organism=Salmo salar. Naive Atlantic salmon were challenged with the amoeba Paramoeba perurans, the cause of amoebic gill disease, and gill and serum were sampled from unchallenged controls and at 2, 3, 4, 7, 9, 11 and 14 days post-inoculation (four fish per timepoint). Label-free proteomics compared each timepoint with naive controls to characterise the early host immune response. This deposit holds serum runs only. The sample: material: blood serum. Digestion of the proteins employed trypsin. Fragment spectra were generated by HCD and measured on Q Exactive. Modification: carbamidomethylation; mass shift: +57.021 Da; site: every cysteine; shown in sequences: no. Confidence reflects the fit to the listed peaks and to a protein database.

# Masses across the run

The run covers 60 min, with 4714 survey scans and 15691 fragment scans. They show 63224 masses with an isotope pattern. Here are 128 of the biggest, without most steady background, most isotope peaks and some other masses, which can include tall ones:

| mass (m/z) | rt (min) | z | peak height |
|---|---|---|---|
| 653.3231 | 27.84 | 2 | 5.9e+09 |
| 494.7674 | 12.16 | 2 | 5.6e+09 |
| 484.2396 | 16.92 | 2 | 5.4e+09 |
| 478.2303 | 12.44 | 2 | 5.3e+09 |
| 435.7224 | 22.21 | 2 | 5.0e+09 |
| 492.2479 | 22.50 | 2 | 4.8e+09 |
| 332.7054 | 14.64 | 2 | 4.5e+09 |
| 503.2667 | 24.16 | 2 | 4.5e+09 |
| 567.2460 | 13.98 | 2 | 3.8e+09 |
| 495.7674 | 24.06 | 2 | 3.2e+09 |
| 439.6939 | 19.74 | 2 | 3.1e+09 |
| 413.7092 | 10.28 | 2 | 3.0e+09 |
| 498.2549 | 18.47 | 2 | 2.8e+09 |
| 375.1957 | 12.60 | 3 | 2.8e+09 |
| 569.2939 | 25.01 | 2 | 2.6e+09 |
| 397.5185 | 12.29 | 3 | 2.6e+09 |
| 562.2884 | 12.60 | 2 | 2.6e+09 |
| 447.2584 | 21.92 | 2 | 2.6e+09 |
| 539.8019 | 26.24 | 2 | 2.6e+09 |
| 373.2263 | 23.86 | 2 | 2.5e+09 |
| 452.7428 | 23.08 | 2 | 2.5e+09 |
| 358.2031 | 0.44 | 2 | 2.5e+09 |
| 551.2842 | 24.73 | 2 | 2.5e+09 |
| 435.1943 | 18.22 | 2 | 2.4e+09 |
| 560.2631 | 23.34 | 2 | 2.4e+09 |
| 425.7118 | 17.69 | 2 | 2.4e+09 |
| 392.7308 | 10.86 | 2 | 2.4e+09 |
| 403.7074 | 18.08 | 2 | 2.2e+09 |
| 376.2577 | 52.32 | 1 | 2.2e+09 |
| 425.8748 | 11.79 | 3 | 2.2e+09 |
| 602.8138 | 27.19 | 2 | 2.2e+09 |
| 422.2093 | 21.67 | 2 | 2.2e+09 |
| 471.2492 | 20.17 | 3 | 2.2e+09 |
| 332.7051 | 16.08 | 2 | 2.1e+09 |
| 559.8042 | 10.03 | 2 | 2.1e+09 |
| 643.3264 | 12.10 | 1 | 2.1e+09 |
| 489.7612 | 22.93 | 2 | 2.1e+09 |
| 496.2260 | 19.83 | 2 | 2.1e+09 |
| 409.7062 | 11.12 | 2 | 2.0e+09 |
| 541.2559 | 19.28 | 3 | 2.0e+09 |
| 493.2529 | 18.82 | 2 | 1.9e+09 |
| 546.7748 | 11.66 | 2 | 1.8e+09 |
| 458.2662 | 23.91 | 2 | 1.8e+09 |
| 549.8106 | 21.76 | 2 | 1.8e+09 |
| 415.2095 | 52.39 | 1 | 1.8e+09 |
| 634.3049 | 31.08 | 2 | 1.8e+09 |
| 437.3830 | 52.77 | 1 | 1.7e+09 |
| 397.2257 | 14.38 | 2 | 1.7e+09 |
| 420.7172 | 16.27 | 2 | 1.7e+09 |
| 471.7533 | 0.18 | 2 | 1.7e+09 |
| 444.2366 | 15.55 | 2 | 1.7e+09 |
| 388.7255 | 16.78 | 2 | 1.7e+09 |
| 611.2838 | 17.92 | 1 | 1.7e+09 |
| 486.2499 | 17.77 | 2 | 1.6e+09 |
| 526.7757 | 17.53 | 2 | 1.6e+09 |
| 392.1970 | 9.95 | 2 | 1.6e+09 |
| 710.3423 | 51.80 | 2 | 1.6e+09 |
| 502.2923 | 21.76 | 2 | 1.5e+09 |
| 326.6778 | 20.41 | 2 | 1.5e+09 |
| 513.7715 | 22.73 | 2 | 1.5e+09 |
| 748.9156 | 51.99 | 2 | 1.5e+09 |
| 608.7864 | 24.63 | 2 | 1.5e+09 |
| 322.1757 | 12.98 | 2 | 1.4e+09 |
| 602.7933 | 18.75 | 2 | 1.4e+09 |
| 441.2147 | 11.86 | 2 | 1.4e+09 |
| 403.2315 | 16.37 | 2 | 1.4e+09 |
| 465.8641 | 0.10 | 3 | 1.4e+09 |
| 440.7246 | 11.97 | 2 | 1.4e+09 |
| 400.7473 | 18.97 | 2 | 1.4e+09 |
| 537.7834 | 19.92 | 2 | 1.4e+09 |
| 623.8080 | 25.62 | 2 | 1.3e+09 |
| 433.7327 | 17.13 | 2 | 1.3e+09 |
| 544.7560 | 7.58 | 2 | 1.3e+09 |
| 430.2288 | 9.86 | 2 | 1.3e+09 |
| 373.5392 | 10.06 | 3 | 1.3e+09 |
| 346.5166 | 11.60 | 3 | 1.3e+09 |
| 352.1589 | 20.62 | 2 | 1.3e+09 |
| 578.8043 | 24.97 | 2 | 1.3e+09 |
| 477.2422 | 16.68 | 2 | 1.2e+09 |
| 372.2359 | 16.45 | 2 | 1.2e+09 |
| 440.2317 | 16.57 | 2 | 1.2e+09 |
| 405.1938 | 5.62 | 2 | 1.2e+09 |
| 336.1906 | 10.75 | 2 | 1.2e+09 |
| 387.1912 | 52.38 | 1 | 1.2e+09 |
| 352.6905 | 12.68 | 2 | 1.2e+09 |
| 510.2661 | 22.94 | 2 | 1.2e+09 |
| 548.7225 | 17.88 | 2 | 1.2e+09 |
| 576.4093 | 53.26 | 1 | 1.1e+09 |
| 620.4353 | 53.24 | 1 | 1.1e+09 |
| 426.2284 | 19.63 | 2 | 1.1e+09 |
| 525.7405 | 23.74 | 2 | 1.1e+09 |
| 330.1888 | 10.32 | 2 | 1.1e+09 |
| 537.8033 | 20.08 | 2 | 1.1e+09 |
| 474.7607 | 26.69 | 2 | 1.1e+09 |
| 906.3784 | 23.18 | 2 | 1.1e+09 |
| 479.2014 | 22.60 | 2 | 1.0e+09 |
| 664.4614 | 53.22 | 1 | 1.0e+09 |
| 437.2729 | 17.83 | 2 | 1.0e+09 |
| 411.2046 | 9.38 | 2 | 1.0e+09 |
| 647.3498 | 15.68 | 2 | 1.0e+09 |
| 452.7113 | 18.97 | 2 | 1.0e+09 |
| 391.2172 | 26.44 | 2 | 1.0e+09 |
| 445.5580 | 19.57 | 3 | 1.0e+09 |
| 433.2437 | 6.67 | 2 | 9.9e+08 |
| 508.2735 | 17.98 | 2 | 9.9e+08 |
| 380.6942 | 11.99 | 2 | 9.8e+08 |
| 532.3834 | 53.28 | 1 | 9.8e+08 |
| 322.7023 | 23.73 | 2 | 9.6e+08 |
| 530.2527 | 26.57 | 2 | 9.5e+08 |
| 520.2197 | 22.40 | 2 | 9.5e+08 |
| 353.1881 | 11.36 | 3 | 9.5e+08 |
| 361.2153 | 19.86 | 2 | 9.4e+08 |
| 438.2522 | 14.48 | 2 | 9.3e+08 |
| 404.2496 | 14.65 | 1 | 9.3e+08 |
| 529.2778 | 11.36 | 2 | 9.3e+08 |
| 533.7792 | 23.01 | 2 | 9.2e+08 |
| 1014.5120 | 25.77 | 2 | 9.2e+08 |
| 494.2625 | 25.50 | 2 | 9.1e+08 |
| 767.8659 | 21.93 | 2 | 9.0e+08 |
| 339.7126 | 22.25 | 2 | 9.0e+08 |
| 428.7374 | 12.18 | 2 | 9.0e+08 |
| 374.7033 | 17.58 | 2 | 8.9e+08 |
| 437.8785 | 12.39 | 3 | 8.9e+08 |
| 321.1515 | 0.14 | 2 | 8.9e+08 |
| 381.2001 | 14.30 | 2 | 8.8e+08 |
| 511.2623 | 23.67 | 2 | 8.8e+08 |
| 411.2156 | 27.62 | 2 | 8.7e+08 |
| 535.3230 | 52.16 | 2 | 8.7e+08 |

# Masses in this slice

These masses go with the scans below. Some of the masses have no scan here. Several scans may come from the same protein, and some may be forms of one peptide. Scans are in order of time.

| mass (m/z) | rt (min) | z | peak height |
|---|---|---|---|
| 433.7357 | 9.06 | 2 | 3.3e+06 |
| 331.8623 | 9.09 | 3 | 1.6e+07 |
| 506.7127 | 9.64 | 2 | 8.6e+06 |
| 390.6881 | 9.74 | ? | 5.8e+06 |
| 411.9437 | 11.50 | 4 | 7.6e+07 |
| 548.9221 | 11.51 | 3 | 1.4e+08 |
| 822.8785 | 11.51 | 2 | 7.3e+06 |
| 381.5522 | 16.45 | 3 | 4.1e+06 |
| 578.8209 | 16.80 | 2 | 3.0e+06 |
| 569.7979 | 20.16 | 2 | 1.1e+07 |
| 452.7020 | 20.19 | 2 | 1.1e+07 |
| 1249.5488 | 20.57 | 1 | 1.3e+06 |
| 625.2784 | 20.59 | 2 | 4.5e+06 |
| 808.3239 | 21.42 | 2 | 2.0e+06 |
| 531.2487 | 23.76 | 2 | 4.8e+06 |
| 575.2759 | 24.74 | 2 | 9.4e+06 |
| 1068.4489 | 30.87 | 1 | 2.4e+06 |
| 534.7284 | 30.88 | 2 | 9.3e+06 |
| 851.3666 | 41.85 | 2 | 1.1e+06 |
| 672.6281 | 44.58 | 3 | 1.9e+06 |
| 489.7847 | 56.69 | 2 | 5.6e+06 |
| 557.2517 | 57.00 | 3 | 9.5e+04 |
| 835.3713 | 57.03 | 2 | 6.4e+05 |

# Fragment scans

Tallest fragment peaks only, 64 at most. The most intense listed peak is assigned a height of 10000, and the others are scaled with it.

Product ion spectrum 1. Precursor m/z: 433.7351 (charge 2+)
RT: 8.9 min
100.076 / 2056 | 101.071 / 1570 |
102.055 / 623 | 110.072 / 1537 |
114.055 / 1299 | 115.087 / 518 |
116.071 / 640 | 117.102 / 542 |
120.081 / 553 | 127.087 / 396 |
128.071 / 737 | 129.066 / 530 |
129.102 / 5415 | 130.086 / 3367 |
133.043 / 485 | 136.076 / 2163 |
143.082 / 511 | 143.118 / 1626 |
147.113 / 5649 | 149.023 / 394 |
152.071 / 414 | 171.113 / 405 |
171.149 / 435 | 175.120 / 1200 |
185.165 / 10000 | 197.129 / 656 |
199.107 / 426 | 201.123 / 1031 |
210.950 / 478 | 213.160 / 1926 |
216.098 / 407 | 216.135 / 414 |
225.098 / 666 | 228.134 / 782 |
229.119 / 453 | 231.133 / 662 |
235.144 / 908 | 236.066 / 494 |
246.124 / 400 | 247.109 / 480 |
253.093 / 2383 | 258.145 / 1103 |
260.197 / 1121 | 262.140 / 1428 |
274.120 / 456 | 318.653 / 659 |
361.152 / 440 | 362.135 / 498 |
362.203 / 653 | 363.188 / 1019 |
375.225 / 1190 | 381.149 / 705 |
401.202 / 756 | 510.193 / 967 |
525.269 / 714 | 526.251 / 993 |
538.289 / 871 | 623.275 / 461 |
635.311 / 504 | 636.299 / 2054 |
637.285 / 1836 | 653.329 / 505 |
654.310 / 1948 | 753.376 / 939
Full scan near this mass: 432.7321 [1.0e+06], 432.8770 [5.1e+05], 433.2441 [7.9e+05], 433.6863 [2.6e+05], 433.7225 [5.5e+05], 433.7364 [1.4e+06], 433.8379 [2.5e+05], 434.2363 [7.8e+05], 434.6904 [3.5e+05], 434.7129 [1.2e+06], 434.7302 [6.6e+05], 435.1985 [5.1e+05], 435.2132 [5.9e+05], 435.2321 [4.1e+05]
Sequences that fit:
1. LVQYSQ[Deamidated]K [0.85]
2. LVQ[Deamidated]YSQK [0.10]
Protein: Albumin 2 (alb2, Q03156) (or a close relative)
Ions assigned (first sequence):
101.07	imm(Q)
129.10	y1-H2O
130.09	y1-NH3
136.08	imm(Y)
147.11	y1
185.17	a2
213.16	b2
228.13	int(VQ)
258.15	y2-H2O
318.65	y5-H2O^2+
363.19	y3
526.25	y4
636.30	y5-H2O
637.29	y5-NH3
654.31	y5
753.38	y6

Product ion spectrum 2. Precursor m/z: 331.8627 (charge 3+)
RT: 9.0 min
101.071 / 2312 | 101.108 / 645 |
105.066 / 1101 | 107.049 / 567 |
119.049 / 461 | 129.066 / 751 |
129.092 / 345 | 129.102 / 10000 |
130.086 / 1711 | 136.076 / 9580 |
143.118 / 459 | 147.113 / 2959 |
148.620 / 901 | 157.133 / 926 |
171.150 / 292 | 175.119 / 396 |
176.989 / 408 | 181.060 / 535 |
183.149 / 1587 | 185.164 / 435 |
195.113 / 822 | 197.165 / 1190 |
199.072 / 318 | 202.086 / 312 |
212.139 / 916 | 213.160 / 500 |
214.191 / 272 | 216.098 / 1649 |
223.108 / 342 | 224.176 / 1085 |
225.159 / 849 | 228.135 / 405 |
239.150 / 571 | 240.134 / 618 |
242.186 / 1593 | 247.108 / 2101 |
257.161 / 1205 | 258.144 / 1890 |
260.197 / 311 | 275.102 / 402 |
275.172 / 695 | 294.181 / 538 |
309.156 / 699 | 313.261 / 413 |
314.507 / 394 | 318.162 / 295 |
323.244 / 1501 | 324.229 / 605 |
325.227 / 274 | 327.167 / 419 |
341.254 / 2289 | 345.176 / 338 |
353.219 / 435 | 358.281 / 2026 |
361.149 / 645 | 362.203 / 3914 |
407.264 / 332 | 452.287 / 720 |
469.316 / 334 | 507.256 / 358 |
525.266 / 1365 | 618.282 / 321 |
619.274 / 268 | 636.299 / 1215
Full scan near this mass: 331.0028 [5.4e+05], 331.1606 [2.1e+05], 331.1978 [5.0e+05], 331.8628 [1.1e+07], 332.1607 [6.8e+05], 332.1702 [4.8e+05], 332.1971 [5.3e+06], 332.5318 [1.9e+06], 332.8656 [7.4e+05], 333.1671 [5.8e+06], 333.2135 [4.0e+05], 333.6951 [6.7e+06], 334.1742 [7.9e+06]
Sequences that fit:
1. KLVQYSQK [0.99]
Protein: Albumin 2 (alb2, Q03156) (or a close relative)
Ions assigned:
101.07	imm(Q)
101.11	a1
129.10	y1-H2O
130.09	y1-NH3
136.08	imm(Y)
147.11	y1
185.16	int(LV-CO)
213.16	int(LV)
214.19	a2
216.10	int(SQ)
224.18	b2-H2O
225.16	b2-NH3
228.14	int(VQ)
242.19	b2
257.16	y2-H2O
258.14	y2-NH3
275.17	y2
313.26	a3
318.16	y5-H2O^2+
323.24	b3-H2O
324.23	b3-NH3
327.17	y5^2+
341.25	b3
345.18	y3-NH3
362.20	y3
452.29	b4-NH3
469.32	b4
507.26	y4-H2O
525.27	y4
636.30	y5-NH3

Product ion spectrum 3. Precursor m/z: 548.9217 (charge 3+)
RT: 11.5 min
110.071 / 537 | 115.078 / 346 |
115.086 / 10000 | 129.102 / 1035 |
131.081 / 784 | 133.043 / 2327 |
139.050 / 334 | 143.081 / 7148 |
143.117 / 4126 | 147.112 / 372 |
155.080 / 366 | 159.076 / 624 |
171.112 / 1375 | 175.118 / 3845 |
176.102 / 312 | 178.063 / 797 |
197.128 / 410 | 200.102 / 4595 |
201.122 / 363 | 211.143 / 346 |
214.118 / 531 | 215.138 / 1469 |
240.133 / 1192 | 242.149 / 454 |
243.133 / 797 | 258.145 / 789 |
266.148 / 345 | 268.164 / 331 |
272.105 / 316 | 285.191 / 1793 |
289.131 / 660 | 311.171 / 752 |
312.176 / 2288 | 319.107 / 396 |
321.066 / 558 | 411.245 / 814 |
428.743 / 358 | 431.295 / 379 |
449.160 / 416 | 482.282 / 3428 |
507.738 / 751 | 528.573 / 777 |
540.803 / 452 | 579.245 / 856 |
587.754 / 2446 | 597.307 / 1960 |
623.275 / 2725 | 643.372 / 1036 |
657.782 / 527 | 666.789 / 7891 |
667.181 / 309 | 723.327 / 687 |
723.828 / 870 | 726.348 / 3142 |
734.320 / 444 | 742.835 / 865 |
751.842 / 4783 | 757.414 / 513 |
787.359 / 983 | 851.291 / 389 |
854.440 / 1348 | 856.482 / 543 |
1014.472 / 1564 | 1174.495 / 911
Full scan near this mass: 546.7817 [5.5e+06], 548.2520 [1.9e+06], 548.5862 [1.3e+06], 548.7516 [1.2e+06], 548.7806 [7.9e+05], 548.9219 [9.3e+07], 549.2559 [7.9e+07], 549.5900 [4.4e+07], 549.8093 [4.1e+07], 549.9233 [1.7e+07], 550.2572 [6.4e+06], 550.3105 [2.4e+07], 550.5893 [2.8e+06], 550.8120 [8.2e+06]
Sequences that fit:
1. AAGLSACCKEDAVHR [0.99]
Protein: Albumin 2 (alb2, Q03156) (or a close relative)
Ions assigned:
110.07	imm(H)
115.09	a2
131.08	int(SA-CO)
133.04	imm(C(cam))
143.08	b2
143.12	int(GL-CO)
159.08	int(SA)
171.11	int(GL)
175.12	y1
200.10	b3
201.12	int(LS)
240.13	int(KE-H2O)
242.15	int(AGL)
258.15	int(KE)
289.13	int(CK)
312.18	y2
319.11	int(SAC)
321.07	int(CC)
411.25	y3
449.16	int(CCK)
482.28	y4
507.74	y8^2+
579.25	y9-NH3^2+
587.75	y9^2+
597.31	y5
623.28	y10^2+
657.78	y11-H2O^2+
666.79	y11^2+
723.33	y12^2+
723.83	y12^2+ 13C
726.35	y6
742.84	y13-H2O^2+
751.84	y13^2+
787.36	y14^2+
854.44	y7
1014.47	y8
1174.50	y9
Probable second peptide in the scan: EIVNPDKGVK, 2+, precursor 549.81. Ions: y1 147.11, b2 243.13, y4 431.30, y6 643.37, y7 757.41, y8 856.48

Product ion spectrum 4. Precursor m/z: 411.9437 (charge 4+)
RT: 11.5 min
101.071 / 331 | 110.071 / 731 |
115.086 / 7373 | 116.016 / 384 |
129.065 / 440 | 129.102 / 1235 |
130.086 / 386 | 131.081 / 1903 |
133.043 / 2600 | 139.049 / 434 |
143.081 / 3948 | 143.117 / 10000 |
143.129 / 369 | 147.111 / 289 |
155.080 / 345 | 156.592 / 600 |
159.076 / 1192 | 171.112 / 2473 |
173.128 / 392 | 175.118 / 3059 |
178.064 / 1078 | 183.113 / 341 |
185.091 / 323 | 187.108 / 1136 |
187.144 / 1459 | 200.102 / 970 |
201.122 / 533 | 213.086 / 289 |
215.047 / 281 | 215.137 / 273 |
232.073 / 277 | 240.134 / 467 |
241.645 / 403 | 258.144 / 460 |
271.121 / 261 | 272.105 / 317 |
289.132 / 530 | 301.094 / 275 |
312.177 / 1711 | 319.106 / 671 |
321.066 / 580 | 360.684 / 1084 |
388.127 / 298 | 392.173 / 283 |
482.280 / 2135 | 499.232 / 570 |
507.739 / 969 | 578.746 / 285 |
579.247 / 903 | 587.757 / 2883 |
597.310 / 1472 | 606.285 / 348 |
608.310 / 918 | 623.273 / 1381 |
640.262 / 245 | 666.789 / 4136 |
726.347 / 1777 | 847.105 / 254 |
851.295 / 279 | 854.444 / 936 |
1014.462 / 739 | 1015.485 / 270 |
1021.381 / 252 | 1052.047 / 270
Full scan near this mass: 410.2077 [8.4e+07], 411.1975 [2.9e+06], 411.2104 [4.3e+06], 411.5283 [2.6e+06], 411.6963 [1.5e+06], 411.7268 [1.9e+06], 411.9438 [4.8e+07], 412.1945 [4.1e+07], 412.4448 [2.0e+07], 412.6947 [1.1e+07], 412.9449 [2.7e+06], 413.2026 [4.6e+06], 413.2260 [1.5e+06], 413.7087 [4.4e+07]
Same neutral mass as scan 3, in a different charge state and at about the same time. Recurring here: that scan's y5, y6, y7, y8, y8^2+, y9^2+, y10^2+ and y11^2+.
Sequences that fit:
1. AAGLSACCKEDAVHR [0.99]
Protein: Albumin 2 (alb2, Q03156) (or a close relative)
Ions assigned:
101.07	int(AG-CO)
110.07	imm(H)
115.09	a2
129.07	int(AG)
131.08	int(SA-CO)
133.04	imm(C(cam))
143.08	b2
143.12	int(GL-CO)
156.59	y2^2+
159.08	int(SA)
171.11	int(GL)
173.13	int(LS-CO)
175.12	y1
183.11	int(LS-H2O)
200.10	b3
201.12	int(LS)
232.07	int(AC)
240.13	int(KE-H2O)
241.65	y4^2+
258.14	int(KE)
289.13	int(CK)
301.09	int(SAC-H2O)
312.18	y2
319.11	int(SAC)
321.07	int(CC)
392.17	y9^3+
482.28	y4
499.23	y8-NH3^2+
507.74	y8^2+
578.75	y9-H2O^2+
579.25	y9-NH3^2+
587.76	y9^2+
597.31	y5
623.27	y10^2+
666.79	y11^2+
726.35	y6
854.44	y7
1014.46	y8

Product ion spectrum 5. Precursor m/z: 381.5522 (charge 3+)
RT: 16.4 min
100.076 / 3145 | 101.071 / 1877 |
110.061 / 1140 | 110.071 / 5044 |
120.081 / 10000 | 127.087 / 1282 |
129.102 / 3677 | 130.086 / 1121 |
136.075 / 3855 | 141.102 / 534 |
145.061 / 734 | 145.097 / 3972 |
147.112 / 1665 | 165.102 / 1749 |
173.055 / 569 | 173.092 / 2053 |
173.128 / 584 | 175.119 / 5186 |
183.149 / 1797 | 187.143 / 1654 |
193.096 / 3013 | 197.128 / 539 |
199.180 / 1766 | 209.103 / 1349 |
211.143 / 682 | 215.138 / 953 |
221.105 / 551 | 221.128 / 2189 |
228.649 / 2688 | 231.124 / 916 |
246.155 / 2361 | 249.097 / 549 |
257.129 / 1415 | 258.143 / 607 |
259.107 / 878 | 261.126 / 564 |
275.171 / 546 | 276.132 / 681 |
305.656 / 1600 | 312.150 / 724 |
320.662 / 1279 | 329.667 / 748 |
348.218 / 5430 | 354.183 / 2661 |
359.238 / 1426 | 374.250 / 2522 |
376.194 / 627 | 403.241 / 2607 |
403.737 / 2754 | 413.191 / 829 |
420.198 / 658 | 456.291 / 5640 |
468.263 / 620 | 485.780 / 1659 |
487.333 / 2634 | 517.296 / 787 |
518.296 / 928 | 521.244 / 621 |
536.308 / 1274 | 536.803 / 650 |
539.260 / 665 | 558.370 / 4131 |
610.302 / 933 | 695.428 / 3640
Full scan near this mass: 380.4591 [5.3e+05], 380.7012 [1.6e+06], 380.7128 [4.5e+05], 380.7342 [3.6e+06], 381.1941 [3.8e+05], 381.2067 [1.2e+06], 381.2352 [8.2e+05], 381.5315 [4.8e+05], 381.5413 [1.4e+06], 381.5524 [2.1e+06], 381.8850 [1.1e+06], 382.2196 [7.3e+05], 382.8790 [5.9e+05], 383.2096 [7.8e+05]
Sequences that fit:
1. ATFQHAIAKR [0.99]
Protein: Albumin 2 (alb2, Q03156)
Ions assigned:
101.07	imm(Q)
110.07	imm(H)
120.08	imm(F)
145.10	a2
173.09	b2
175.12	y1
209.10	int(HA)
276.13	int(FQ)
348.22	y6^2+
374.25	y3
376.19	b7-H2O^2+
403.74	y7-NH3^2+
413.19	int(FQH)
485.78	y8^2+
487.33	y4
536.31	y9^2+
558.37	y5
695.43	y6

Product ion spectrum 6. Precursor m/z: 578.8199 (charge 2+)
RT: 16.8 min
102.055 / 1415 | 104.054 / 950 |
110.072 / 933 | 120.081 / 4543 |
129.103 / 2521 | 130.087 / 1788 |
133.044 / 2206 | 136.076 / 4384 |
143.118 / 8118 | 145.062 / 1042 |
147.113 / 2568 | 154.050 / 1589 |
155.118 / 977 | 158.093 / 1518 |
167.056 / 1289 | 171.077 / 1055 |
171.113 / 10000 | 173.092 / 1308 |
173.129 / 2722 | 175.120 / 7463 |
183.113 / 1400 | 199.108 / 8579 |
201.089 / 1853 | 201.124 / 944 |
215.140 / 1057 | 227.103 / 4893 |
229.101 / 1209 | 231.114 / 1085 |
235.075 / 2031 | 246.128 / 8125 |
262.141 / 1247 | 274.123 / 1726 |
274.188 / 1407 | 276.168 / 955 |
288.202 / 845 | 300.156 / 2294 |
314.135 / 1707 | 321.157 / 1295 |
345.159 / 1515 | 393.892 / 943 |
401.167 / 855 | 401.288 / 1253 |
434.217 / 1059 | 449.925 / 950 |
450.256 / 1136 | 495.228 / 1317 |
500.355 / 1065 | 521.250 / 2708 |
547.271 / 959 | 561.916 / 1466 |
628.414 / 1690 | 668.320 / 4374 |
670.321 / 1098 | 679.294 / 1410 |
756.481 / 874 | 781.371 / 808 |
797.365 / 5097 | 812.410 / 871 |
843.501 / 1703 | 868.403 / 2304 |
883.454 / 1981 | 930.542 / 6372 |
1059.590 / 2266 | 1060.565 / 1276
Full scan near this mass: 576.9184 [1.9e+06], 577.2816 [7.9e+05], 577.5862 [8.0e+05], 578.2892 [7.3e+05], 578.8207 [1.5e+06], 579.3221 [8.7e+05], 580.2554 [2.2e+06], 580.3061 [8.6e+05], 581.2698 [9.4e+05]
Sequences that fit:
1. PESSQQVILR [0.99]
Protein: Albumin 2 (alb2, Q03156) (or a close relative)
Ions assigned:
102.06	imm(E)
158.09	y1-NH3
175.12	y1
199.11	a2
227.10	b2
288.20	y2
314.14	b3
401.17	b4
401.29	y3
500.36	y4
628.41	y5
756.48	y6
843.50	y7
930.54	y8
1059.59	y9

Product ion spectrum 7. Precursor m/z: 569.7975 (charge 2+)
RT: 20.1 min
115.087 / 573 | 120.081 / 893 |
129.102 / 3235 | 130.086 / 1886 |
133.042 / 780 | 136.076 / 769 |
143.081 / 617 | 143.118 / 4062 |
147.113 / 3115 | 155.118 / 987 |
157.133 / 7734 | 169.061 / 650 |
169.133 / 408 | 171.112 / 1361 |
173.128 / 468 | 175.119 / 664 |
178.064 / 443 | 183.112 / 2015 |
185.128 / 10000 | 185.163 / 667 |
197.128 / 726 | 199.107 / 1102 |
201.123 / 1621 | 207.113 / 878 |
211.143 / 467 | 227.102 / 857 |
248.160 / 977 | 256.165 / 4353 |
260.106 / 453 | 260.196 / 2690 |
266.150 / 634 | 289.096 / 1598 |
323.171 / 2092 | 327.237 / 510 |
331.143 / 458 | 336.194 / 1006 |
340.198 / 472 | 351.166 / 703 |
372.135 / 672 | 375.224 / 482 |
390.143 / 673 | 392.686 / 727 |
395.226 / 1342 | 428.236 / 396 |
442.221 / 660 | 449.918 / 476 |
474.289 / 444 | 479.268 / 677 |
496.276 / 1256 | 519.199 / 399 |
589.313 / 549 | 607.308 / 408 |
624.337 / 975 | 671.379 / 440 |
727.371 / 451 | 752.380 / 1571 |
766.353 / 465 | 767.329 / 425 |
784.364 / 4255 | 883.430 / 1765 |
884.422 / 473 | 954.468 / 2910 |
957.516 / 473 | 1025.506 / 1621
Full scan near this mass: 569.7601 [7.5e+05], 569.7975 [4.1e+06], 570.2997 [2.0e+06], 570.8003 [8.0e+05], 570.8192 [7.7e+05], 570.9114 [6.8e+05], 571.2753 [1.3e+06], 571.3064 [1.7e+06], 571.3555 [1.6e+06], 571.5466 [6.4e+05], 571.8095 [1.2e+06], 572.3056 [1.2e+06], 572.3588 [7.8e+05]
Sequences that fit:
1. IAAVCQTFTK [0.99]
Protein: Albumin 2 (alb2, Q03156) (or a close relative)
Ions assigned:
115.09	int(AA-CO)
120.08	imm(F)
129.10	y1-H2O
130.09	y1-NH3
133.04	imm(C(cam))
143.08	int(AA)
143.12	int(AV-CO)
147.11	y1
157.13	a2
171.11	int(AV)
185.13	b2
248.16	y2
256.17	b3
260.11	int(VC)
289.10	int(CQ)
331.14	int(AVC)
372.14	int(CQT-H2O)
390.14	int(CQT)
392.69	y6^2+
395.23	y3
442.22	y7^2+
496.28	y4
607.31	y5-NH3
624.34	y5
766.35	y6-H2O
784.36	y6
883.43	y7
954.47	y8
1025.51	y9

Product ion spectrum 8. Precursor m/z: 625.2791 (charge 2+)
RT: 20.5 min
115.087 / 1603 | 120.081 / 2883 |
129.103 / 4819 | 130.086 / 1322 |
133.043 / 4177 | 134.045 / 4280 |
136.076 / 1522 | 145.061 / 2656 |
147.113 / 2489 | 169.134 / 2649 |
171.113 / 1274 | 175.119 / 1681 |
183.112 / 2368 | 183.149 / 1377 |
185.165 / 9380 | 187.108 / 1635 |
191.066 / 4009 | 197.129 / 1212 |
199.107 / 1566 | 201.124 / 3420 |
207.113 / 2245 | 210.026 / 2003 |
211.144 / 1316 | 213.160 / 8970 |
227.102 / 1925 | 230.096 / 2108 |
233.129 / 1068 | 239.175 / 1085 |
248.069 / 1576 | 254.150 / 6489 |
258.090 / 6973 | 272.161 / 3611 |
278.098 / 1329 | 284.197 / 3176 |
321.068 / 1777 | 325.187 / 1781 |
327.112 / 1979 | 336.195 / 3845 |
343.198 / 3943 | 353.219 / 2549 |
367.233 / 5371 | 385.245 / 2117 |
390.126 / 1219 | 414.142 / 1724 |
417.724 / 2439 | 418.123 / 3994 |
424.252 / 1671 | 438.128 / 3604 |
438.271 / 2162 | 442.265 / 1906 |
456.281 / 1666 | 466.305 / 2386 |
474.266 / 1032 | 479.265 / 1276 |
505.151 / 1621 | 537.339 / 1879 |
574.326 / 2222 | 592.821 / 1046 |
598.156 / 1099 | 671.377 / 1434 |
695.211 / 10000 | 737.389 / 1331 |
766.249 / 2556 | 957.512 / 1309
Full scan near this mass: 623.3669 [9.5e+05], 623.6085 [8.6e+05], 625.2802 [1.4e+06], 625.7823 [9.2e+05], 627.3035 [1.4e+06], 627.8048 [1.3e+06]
Sequences that fit:
1. IVATVAPCCSGD [0.99]
Protein: Albumin 2 (alb2, Q03156) (or a close relative)
Ions assigned:
133.04	imm(C(cam))
134.05	y1
185.17	a2
191.07	y2
213.16	b2
254.15	int(VAT-H2O)
272.16	int(VAT)
278.10	y3
284.20	b3
343.20	int(ATVA)
367.23	b4-H2O
385.25	b4
418.12	int(PCC)
438.13	y4
466.31	b5-H2O
505.15	int(PCCS)
537.34	b6-H2O
598.16	y5
695.21	y6
766.25	y7

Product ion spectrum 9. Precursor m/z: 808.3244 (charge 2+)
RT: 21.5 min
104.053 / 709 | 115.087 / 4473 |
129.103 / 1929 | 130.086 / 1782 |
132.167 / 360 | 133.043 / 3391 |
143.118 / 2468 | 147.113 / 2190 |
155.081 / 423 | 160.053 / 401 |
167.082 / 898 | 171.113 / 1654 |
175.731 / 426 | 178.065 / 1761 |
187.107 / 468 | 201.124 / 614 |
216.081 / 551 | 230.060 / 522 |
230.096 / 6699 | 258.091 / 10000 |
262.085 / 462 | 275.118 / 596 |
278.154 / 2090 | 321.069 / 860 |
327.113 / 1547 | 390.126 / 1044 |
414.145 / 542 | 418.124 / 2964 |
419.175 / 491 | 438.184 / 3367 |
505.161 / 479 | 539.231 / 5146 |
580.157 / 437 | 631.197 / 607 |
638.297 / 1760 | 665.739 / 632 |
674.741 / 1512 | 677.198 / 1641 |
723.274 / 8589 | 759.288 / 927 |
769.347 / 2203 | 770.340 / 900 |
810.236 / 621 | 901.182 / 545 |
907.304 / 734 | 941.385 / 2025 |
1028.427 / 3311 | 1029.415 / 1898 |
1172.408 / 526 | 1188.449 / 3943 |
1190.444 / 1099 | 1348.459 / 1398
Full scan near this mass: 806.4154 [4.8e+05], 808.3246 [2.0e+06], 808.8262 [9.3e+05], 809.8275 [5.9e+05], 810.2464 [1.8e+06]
Sequences that fit:
1. VAPCCSGDMVTCMK [0.99]
Protein: Albumin 2 (alb2, Q03156) (or a close relative)
Ions assigned:
104.05	imm(M)
129.10	y1-H2O
130.09	y1-NH3
133.04	imm(C(cam))
143.12	a2
147.11	y1
171.11	b2
201.12	int(VT)
230.10	int(PC-CO)
258.09	int(PC)
262.09	int(TC)
278.15	y2
321.07	int(CC)
418.12	int(PCC)
438.18	y3
539.23	y4
638.30	y5
665.74	y11-H2O^2+
674.74	y11^2+
677.20	int(PCCSGD)
723.27	y12^2+
769.35	y6
941.39	y8
1028.43	y9
1188.45	y10
1348.46	y11

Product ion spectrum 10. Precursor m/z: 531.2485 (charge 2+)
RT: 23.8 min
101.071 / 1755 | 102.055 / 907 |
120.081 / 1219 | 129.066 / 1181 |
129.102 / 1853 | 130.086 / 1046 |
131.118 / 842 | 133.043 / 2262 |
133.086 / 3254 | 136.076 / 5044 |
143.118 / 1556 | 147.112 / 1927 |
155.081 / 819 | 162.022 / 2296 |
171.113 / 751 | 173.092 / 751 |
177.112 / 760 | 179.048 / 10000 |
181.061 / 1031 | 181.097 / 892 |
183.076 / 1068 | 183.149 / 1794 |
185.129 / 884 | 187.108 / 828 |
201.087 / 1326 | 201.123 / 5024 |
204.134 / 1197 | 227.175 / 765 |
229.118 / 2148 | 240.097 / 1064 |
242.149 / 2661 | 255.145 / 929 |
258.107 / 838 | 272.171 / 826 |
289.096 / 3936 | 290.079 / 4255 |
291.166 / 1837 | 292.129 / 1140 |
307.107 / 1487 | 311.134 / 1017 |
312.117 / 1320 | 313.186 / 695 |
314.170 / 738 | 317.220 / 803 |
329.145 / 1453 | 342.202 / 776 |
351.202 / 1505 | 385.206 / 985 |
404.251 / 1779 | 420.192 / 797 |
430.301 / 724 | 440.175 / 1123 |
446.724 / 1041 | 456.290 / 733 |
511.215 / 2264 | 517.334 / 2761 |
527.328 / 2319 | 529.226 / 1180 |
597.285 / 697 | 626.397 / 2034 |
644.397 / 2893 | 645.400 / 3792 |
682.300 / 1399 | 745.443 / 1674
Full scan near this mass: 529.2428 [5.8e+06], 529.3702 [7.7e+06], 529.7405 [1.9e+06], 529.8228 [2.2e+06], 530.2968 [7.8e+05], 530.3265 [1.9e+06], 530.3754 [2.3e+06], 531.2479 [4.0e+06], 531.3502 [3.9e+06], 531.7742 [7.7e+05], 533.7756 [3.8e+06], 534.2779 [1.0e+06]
Sequences that fit:
1. EAEQALLQC [0.98]
Protein: Albumin 2 (alb2, Q03156) (or a close relative)
Ions assigned:
101.07	imm(Q)
102.06	a1
133.04	imm(C(cam))
173.09	a2
179.05	y1
183.08	b2-H2O
201.09	b2
289.10	y2-H2O
290.08	y2-NH3
307.11	y2
311.13	int(AEQ-H2O)
312.12	b3-H2O
313.19	int(QAL)
329.15	int(AEQ)
420.19	y3
440.18	b4-H2O
511.22	b5-H2O
529.23	b5

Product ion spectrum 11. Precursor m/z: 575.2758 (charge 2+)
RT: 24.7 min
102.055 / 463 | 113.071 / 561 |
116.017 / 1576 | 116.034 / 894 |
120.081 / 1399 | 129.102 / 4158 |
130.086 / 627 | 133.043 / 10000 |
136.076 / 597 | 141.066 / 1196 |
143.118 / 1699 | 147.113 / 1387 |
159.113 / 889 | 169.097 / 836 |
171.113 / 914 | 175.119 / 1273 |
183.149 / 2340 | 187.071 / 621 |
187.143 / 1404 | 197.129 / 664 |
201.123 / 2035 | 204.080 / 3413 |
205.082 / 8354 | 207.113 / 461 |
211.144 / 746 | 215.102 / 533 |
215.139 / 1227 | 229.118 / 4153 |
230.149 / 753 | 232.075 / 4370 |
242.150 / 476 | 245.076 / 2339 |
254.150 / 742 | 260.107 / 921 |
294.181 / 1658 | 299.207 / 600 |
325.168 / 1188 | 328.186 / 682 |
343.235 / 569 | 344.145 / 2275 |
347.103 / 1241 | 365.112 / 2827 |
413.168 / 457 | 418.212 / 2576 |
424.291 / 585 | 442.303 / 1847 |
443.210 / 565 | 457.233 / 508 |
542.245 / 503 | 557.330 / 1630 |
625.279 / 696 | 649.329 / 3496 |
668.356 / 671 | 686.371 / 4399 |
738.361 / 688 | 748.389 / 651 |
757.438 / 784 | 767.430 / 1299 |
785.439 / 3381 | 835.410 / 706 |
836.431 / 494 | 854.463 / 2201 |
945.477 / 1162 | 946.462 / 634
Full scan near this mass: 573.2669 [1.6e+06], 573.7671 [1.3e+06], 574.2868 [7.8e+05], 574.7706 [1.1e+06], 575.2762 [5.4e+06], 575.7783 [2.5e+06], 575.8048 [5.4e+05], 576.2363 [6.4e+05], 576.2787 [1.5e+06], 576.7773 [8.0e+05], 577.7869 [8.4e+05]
Sequences that fit:
1. KTLVDEVCAD [0.99]
Protein: Albumin 2 (alb2, Q03156) (or a close relative)
Ions assigned:
102.06	imm(E)
116.03	y1-H2O
133.04	imm(C(cam))
187.07	y2-H2O
205.08	y2
230.15	b2
328.19	int(LVD)
343.24	b3
344.15	int(VDE)
347.10	y3-H2O
365.11	y3
424.29	b4-H2O
442.30	b4
443.21	int(VDEV)
457.23	int(LVDE)
557.33	b5
668.36	b6-H2O
686.37	b6
767.43	b7-H2O
785.44	b7
945.48	b8

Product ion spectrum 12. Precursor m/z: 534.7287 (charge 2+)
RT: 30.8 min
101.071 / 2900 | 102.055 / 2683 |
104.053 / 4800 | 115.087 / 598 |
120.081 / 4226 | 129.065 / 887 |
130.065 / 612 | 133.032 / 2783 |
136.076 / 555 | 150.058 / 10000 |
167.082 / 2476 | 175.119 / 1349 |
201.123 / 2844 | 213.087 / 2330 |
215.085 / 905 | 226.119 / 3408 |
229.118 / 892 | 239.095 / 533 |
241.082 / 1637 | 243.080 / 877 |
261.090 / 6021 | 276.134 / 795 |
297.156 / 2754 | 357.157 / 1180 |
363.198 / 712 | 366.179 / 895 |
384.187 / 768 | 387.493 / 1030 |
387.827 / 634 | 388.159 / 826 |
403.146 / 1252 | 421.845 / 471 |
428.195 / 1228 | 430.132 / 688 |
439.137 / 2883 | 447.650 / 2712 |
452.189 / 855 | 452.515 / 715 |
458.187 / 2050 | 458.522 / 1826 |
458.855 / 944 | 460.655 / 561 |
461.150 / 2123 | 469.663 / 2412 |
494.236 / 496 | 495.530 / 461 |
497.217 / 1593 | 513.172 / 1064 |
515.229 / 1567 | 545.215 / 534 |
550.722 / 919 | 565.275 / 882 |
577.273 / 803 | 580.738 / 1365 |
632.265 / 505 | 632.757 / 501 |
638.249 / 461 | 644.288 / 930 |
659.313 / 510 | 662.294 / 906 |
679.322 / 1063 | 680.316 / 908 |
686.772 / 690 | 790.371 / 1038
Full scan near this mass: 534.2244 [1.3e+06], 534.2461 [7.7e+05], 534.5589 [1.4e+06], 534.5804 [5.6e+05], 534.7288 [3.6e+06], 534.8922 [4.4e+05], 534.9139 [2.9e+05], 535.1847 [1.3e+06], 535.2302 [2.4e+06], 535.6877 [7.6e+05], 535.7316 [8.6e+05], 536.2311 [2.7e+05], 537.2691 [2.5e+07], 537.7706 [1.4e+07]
Sequences that fit:
1. MPQASFQEM [0.99]
Protein: Albumin 2 (alb2, Q03156) (or a close relative)
Ions assigned:
101.07	imm(Q)
102.06	imm(E)
104.05	imm(M)
120.08	imm(F)
150.06	y1
261.09	y2-H2O
297.16	int(PQA)
357.16	b3
384.19	int(PQAS)
428.20	b4
497.22	b5-H2O
515.23	b5
644.29	b6-H2O
659.31	int(PQASFQ)
662.29	b6

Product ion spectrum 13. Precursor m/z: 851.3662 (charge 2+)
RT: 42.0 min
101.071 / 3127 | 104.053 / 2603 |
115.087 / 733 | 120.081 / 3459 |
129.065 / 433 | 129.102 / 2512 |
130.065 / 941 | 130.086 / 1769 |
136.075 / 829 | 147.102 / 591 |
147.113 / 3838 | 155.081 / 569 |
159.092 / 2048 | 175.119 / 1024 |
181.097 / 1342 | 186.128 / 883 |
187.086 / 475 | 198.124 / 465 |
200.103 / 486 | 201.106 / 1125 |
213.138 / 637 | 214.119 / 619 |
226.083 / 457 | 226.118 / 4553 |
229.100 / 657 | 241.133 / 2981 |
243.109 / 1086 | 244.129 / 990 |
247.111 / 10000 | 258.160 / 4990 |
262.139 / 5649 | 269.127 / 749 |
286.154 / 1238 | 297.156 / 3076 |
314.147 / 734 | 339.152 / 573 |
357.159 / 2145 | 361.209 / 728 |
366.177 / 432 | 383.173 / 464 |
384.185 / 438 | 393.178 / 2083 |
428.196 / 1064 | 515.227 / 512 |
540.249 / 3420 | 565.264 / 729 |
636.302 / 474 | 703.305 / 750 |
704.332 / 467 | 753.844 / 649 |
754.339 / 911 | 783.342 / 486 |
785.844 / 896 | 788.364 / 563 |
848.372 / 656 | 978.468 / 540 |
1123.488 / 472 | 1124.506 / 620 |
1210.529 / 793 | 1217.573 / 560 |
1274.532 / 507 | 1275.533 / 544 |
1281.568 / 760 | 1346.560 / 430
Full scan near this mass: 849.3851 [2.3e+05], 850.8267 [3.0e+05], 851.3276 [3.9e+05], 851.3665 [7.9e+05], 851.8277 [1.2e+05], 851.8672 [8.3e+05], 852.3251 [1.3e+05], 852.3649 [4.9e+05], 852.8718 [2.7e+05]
Compared with scan 12, the neutral mass is about 633.28 Da heavier. The peaks in common include scan 12's b3, b4 and b5. Shifted by that mass: scan 12's y1 to 783.34 (y7 here).
Sequences that fit:
1. MPQASFQEM[Oxidation]AGM[Oxidation]VDK [0.99]
Protein: Albumin 2 (alb2, Q03156)
Ions assigned:
101.07	imm(Q)
104.05	imm(M)
120.08	imm(F)
129.10	y1-H2O
130.09	y1-NH3
147.11	y1
201.11	a2
229.10	b2
244.13	y2-H2O
262.14	y2
297.16	int(PQA)
339.15	b3-H2O
357.16	b3
361.21	y3
384.19	int(PQAS)
428.20	b4
515.23	b5
565.26	y5
636.30	y6
753.84	y14-CH4SO^2+
754.34	y14-CH4SO^2+ 13C
783.34	y7
785.84	y14^2+
1274.53	y11
1275.53	y11 13C
1281.57	y12-CH4SO

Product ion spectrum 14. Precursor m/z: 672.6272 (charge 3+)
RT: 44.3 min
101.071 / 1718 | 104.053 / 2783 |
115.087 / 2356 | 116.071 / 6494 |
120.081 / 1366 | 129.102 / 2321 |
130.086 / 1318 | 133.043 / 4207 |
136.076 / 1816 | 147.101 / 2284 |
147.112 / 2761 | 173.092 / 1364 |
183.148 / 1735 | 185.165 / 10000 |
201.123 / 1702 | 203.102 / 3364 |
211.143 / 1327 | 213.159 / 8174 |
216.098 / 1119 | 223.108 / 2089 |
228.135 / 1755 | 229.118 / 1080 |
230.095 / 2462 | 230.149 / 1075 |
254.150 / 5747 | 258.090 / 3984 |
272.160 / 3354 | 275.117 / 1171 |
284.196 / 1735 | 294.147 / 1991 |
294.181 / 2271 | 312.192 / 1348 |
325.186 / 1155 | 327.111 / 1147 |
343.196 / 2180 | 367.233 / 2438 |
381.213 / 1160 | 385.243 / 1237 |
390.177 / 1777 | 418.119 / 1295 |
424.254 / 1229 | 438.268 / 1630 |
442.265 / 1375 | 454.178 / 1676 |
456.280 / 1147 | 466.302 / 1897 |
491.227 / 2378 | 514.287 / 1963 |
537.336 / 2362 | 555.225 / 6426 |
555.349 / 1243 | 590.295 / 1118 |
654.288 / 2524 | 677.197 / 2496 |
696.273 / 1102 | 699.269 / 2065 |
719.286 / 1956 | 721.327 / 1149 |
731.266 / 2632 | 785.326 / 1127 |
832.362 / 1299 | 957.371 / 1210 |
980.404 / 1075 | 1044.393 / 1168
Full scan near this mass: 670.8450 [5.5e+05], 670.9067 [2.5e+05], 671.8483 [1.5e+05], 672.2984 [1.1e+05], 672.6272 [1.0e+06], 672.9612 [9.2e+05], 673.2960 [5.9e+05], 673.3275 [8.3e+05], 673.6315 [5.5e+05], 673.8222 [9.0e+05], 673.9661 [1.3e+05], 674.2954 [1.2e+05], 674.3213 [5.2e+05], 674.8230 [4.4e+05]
Compared with scan 8, the neutral mass is about 766.32 Da heavier. The peaks in common include that scan's b2, b3 and b4.
Sequences that fit:
1. IVATVAPCCSGDMVTCM[Oxidation]K [0.99]
Protein: Albumin 2 (alb2, Q03156) (or a close relative)
Ions assigned:
104.05	imm(M)
129.10	y1-H2O
130.09	y1-NH3
133.04	imm(C(cam))
147.11	y1
185.17	a2
213.16	b2
230.15	y2-CH4SO
254.15	int(VAT-H2O)
272.16	int(VAT)
284.20	b3
294.15	y2
343.20	int(ATVA)
367.23	b4-H2O
385.24	b4
390.18	y3-CH4SO
418.12	int(PCC)
454.18	y3
466.30	b5-H2O
491.23	y4-CH4SO
537.34	b6-H2O
555.23	y4
555.35	b6
590.30	y5-CH4SO
654.29	y5
677.20	int(PCCSGD)
699.27	y12-CH4SO^2+
731.27	y12^2+
785.33	y6

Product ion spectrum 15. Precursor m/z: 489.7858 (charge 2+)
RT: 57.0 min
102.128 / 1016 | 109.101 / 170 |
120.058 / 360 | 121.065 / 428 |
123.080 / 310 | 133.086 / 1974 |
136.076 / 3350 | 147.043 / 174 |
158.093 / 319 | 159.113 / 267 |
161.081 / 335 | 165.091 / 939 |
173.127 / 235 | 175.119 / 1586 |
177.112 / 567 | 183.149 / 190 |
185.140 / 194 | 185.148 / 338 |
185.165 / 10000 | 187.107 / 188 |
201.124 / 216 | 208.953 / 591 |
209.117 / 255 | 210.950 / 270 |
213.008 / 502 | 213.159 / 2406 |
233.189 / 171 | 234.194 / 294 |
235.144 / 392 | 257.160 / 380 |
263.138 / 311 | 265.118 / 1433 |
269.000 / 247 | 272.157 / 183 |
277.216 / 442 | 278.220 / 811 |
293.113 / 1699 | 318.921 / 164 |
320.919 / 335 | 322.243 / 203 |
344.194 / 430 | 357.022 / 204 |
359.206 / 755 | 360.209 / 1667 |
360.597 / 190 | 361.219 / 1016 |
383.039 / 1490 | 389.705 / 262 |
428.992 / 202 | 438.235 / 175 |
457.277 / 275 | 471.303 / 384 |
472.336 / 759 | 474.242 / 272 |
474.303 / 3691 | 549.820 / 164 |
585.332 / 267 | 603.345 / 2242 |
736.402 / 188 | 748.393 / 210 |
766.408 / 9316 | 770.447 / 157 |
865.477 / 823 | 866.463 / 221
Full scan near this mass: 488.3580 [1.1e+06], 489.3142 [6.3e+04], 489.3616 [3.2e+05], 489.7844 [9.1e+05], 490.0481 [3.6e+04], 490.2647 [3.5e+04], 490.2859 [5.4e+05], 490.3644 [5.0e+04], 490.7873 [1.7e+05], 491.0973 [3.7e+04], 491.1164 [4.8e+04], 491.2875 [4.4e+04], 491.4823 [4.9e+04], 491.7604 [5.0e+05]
Sequences that fit:
1. LVYEISVR [0.99]
Protein: Albumin 2 (alb2, Q03156) (or a close relative)
Ions assigned:
136.08	imm(Y)
158.09	y1-NH3
159.11	int(SV-CO)
173.13	int(IS-CO)
175.12	y1
185.17	a2
187.11	int(SV)
201.12	int(IS)
213.16	b2
235.14	int(VY-CO)
257.16	y2-NH3
263.14	int(VY)
265.12	int(YE-CO)
293.11	int(YE)
344.19	y3-NH3
361.22	y3
457.28	y4-NH3
474.30	y4
585.33	y5-H2O
603.35	y5
748.39	y6-H2O
766.41	y6
865.48	y7

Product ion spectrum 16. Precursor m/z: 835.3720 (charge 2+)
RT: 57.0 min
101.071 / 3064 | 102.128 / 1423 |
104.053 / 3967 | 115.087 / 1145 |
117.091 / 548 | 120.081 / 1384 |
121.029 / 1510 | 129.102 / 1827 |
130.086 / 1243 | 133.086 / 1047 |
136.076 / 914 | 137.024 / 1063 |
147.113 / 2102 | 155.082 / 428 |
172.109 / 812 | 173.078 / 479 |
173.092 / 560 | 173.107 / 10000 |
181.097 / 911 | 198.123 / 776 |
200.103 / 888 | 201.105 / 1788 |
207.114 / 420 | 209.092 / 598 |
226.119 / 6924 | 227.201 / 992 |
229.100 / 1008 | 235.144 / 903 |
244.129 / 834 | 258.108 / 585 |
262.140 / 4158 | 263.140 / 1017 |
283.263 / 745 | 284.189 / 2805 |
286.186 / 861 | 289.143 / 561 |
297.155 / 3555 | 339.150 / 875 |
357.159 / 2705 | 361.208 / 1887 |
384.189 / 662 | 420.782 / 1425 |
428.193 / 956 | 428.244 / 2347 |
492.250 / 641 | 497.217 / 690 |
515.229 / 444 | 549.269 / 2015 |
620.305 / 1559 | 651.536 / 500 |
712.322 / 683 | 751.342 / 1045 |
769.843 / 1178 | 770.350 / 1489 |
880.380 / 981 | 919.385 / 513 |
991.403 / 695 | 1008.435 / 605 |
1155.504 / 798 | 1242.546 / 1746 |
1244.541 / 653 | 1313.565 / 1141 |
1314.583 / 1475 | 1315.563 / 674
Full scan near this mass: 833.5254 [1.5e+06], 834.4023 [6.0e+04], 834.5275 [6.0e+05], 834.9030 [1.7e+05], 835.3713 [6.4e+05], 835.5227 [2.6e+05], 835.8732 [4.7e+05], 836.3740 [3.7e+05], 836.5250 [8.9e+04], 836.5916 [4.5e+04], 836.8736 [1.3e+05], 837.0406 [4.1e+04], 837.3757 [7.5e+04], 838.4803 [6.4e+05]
Compared with scan 13, the neutral mass is about 31.99 Da lighter. Shared peaks include that scan's b2, b3, b4, b5, y1, y2 and y3. Moved by the same mass, divided by the ion's charge: that scan's y7 to 751.34, y11 to 1242.55, y14^2+ to 769.84.
Sequences that fit:
1. MPQASFQEMAGMVDK [0.99]
Protein: Albumin 2 (alb2, Q03156)
Ions assigned:
101.07	imm(Q)
104.05	imm(M)
120.08	imm(F)
129.10	y1-H2O
130.09	y1-NH3
147.11	y1
201.11	a2
229.10	b2
244.13	y2-H2O
262.14	y2
297.16	int(PQA)
339.15	b3-H2O
357.16	b3
361.21	y3
384.19	int(PQAS)
428.19	b4
492.25	y4
497.22	b5-H2O
515.23	b5
549.27	y5
620.31	y6
712.32	y13-H2O^2+
751.34	y7
769.84	y14^2+
770.35	y14^2+ 13C
880.38	y8
919.39	b8
991.40	y9-NH3
1008.44	y9
1155.50	y10
1242.55	y11
1313.57	y12

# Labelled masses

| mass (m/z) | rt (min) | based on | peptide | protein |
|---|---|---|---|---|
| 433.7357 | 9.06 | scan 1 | LVQYSQ[Deamidated]K (site uncertain) | alb2 (or a close relative) |
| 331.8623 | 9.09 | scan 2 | KLVQYSQK | alb2 (or a close relative) |
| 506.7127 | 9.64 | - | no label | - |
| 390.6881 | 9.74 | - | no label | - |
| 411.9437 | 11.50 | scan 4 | AAGLSACCKEDAVHR | alb2 (or a close relative) |
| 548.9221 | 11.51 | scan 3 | AAGLSACCKEDAVHR | alb2 (or a close relative) |
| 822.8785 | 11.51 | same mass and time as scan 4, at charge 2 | AAGLSACCKEDAVHR | alb2 (or a close relative) |
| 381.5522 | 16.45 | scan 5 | ATFQHAIAKR | alb2 |
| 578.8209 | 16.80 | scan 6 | PESSQQVILR | alb2 (or a close relative) |
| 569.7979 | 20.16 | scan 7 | IAAVCQTFTK | alb2 (or a close relative) |
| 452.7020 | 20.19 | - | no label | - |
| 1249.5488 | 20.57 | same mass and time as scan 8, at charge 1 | IVATVAPCCSGD | alb2 (or a close relative) |
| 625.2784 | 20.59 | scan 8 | IVATVAPCCSGD | alb2 (or a close relative) |
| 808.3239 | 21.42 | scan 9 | VAPCCSGDMVTCMK | alb2 (or a close relative) |
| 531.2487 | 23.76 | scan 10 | EAEQALLQC | alb2 (or a close relative) |
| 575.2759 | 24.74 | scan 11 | KTLVDEVCAD | alb2 (or a close relative) |
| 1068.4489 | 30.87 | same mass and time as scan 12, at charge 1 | MPQASFQEM | alb2 (or a close relative) |
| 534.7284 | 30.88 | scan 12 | MPQASFQEM | alb2 (or a close relative) |
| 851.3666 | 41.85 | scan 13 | MPQASFQEM[Oxidation]AGM[Oxidation]VDK | alb2 |
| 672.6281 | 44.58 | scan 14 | IVATVAPCCSGDMVTCM[Oxidation]K | alb2 (or a close relative) |
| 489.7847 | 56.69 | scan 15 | LVYEISVR | alb2 (or a close relative) |
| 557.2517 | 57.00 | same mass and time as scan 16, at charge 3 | MPQASFQEMAGMVDK | alb2 |
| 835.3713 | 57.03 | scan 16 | MPQASFQEMAGMVDK | alb2 |

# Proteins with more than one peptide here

- Scans 1, 2, 3, 4, 5, 6, 7, 8, 9, 10, 11, 12, 13, 14, 15 and 16: 14 peptides of Albumin 2 (alb2, Q03156). These scans cover residues 201-210, 233-273, 276-285, 292-306, 332-341, 350-357, 359-368 and 372-380 of its 608 residues. 12 of the peptides could also come from a close relative.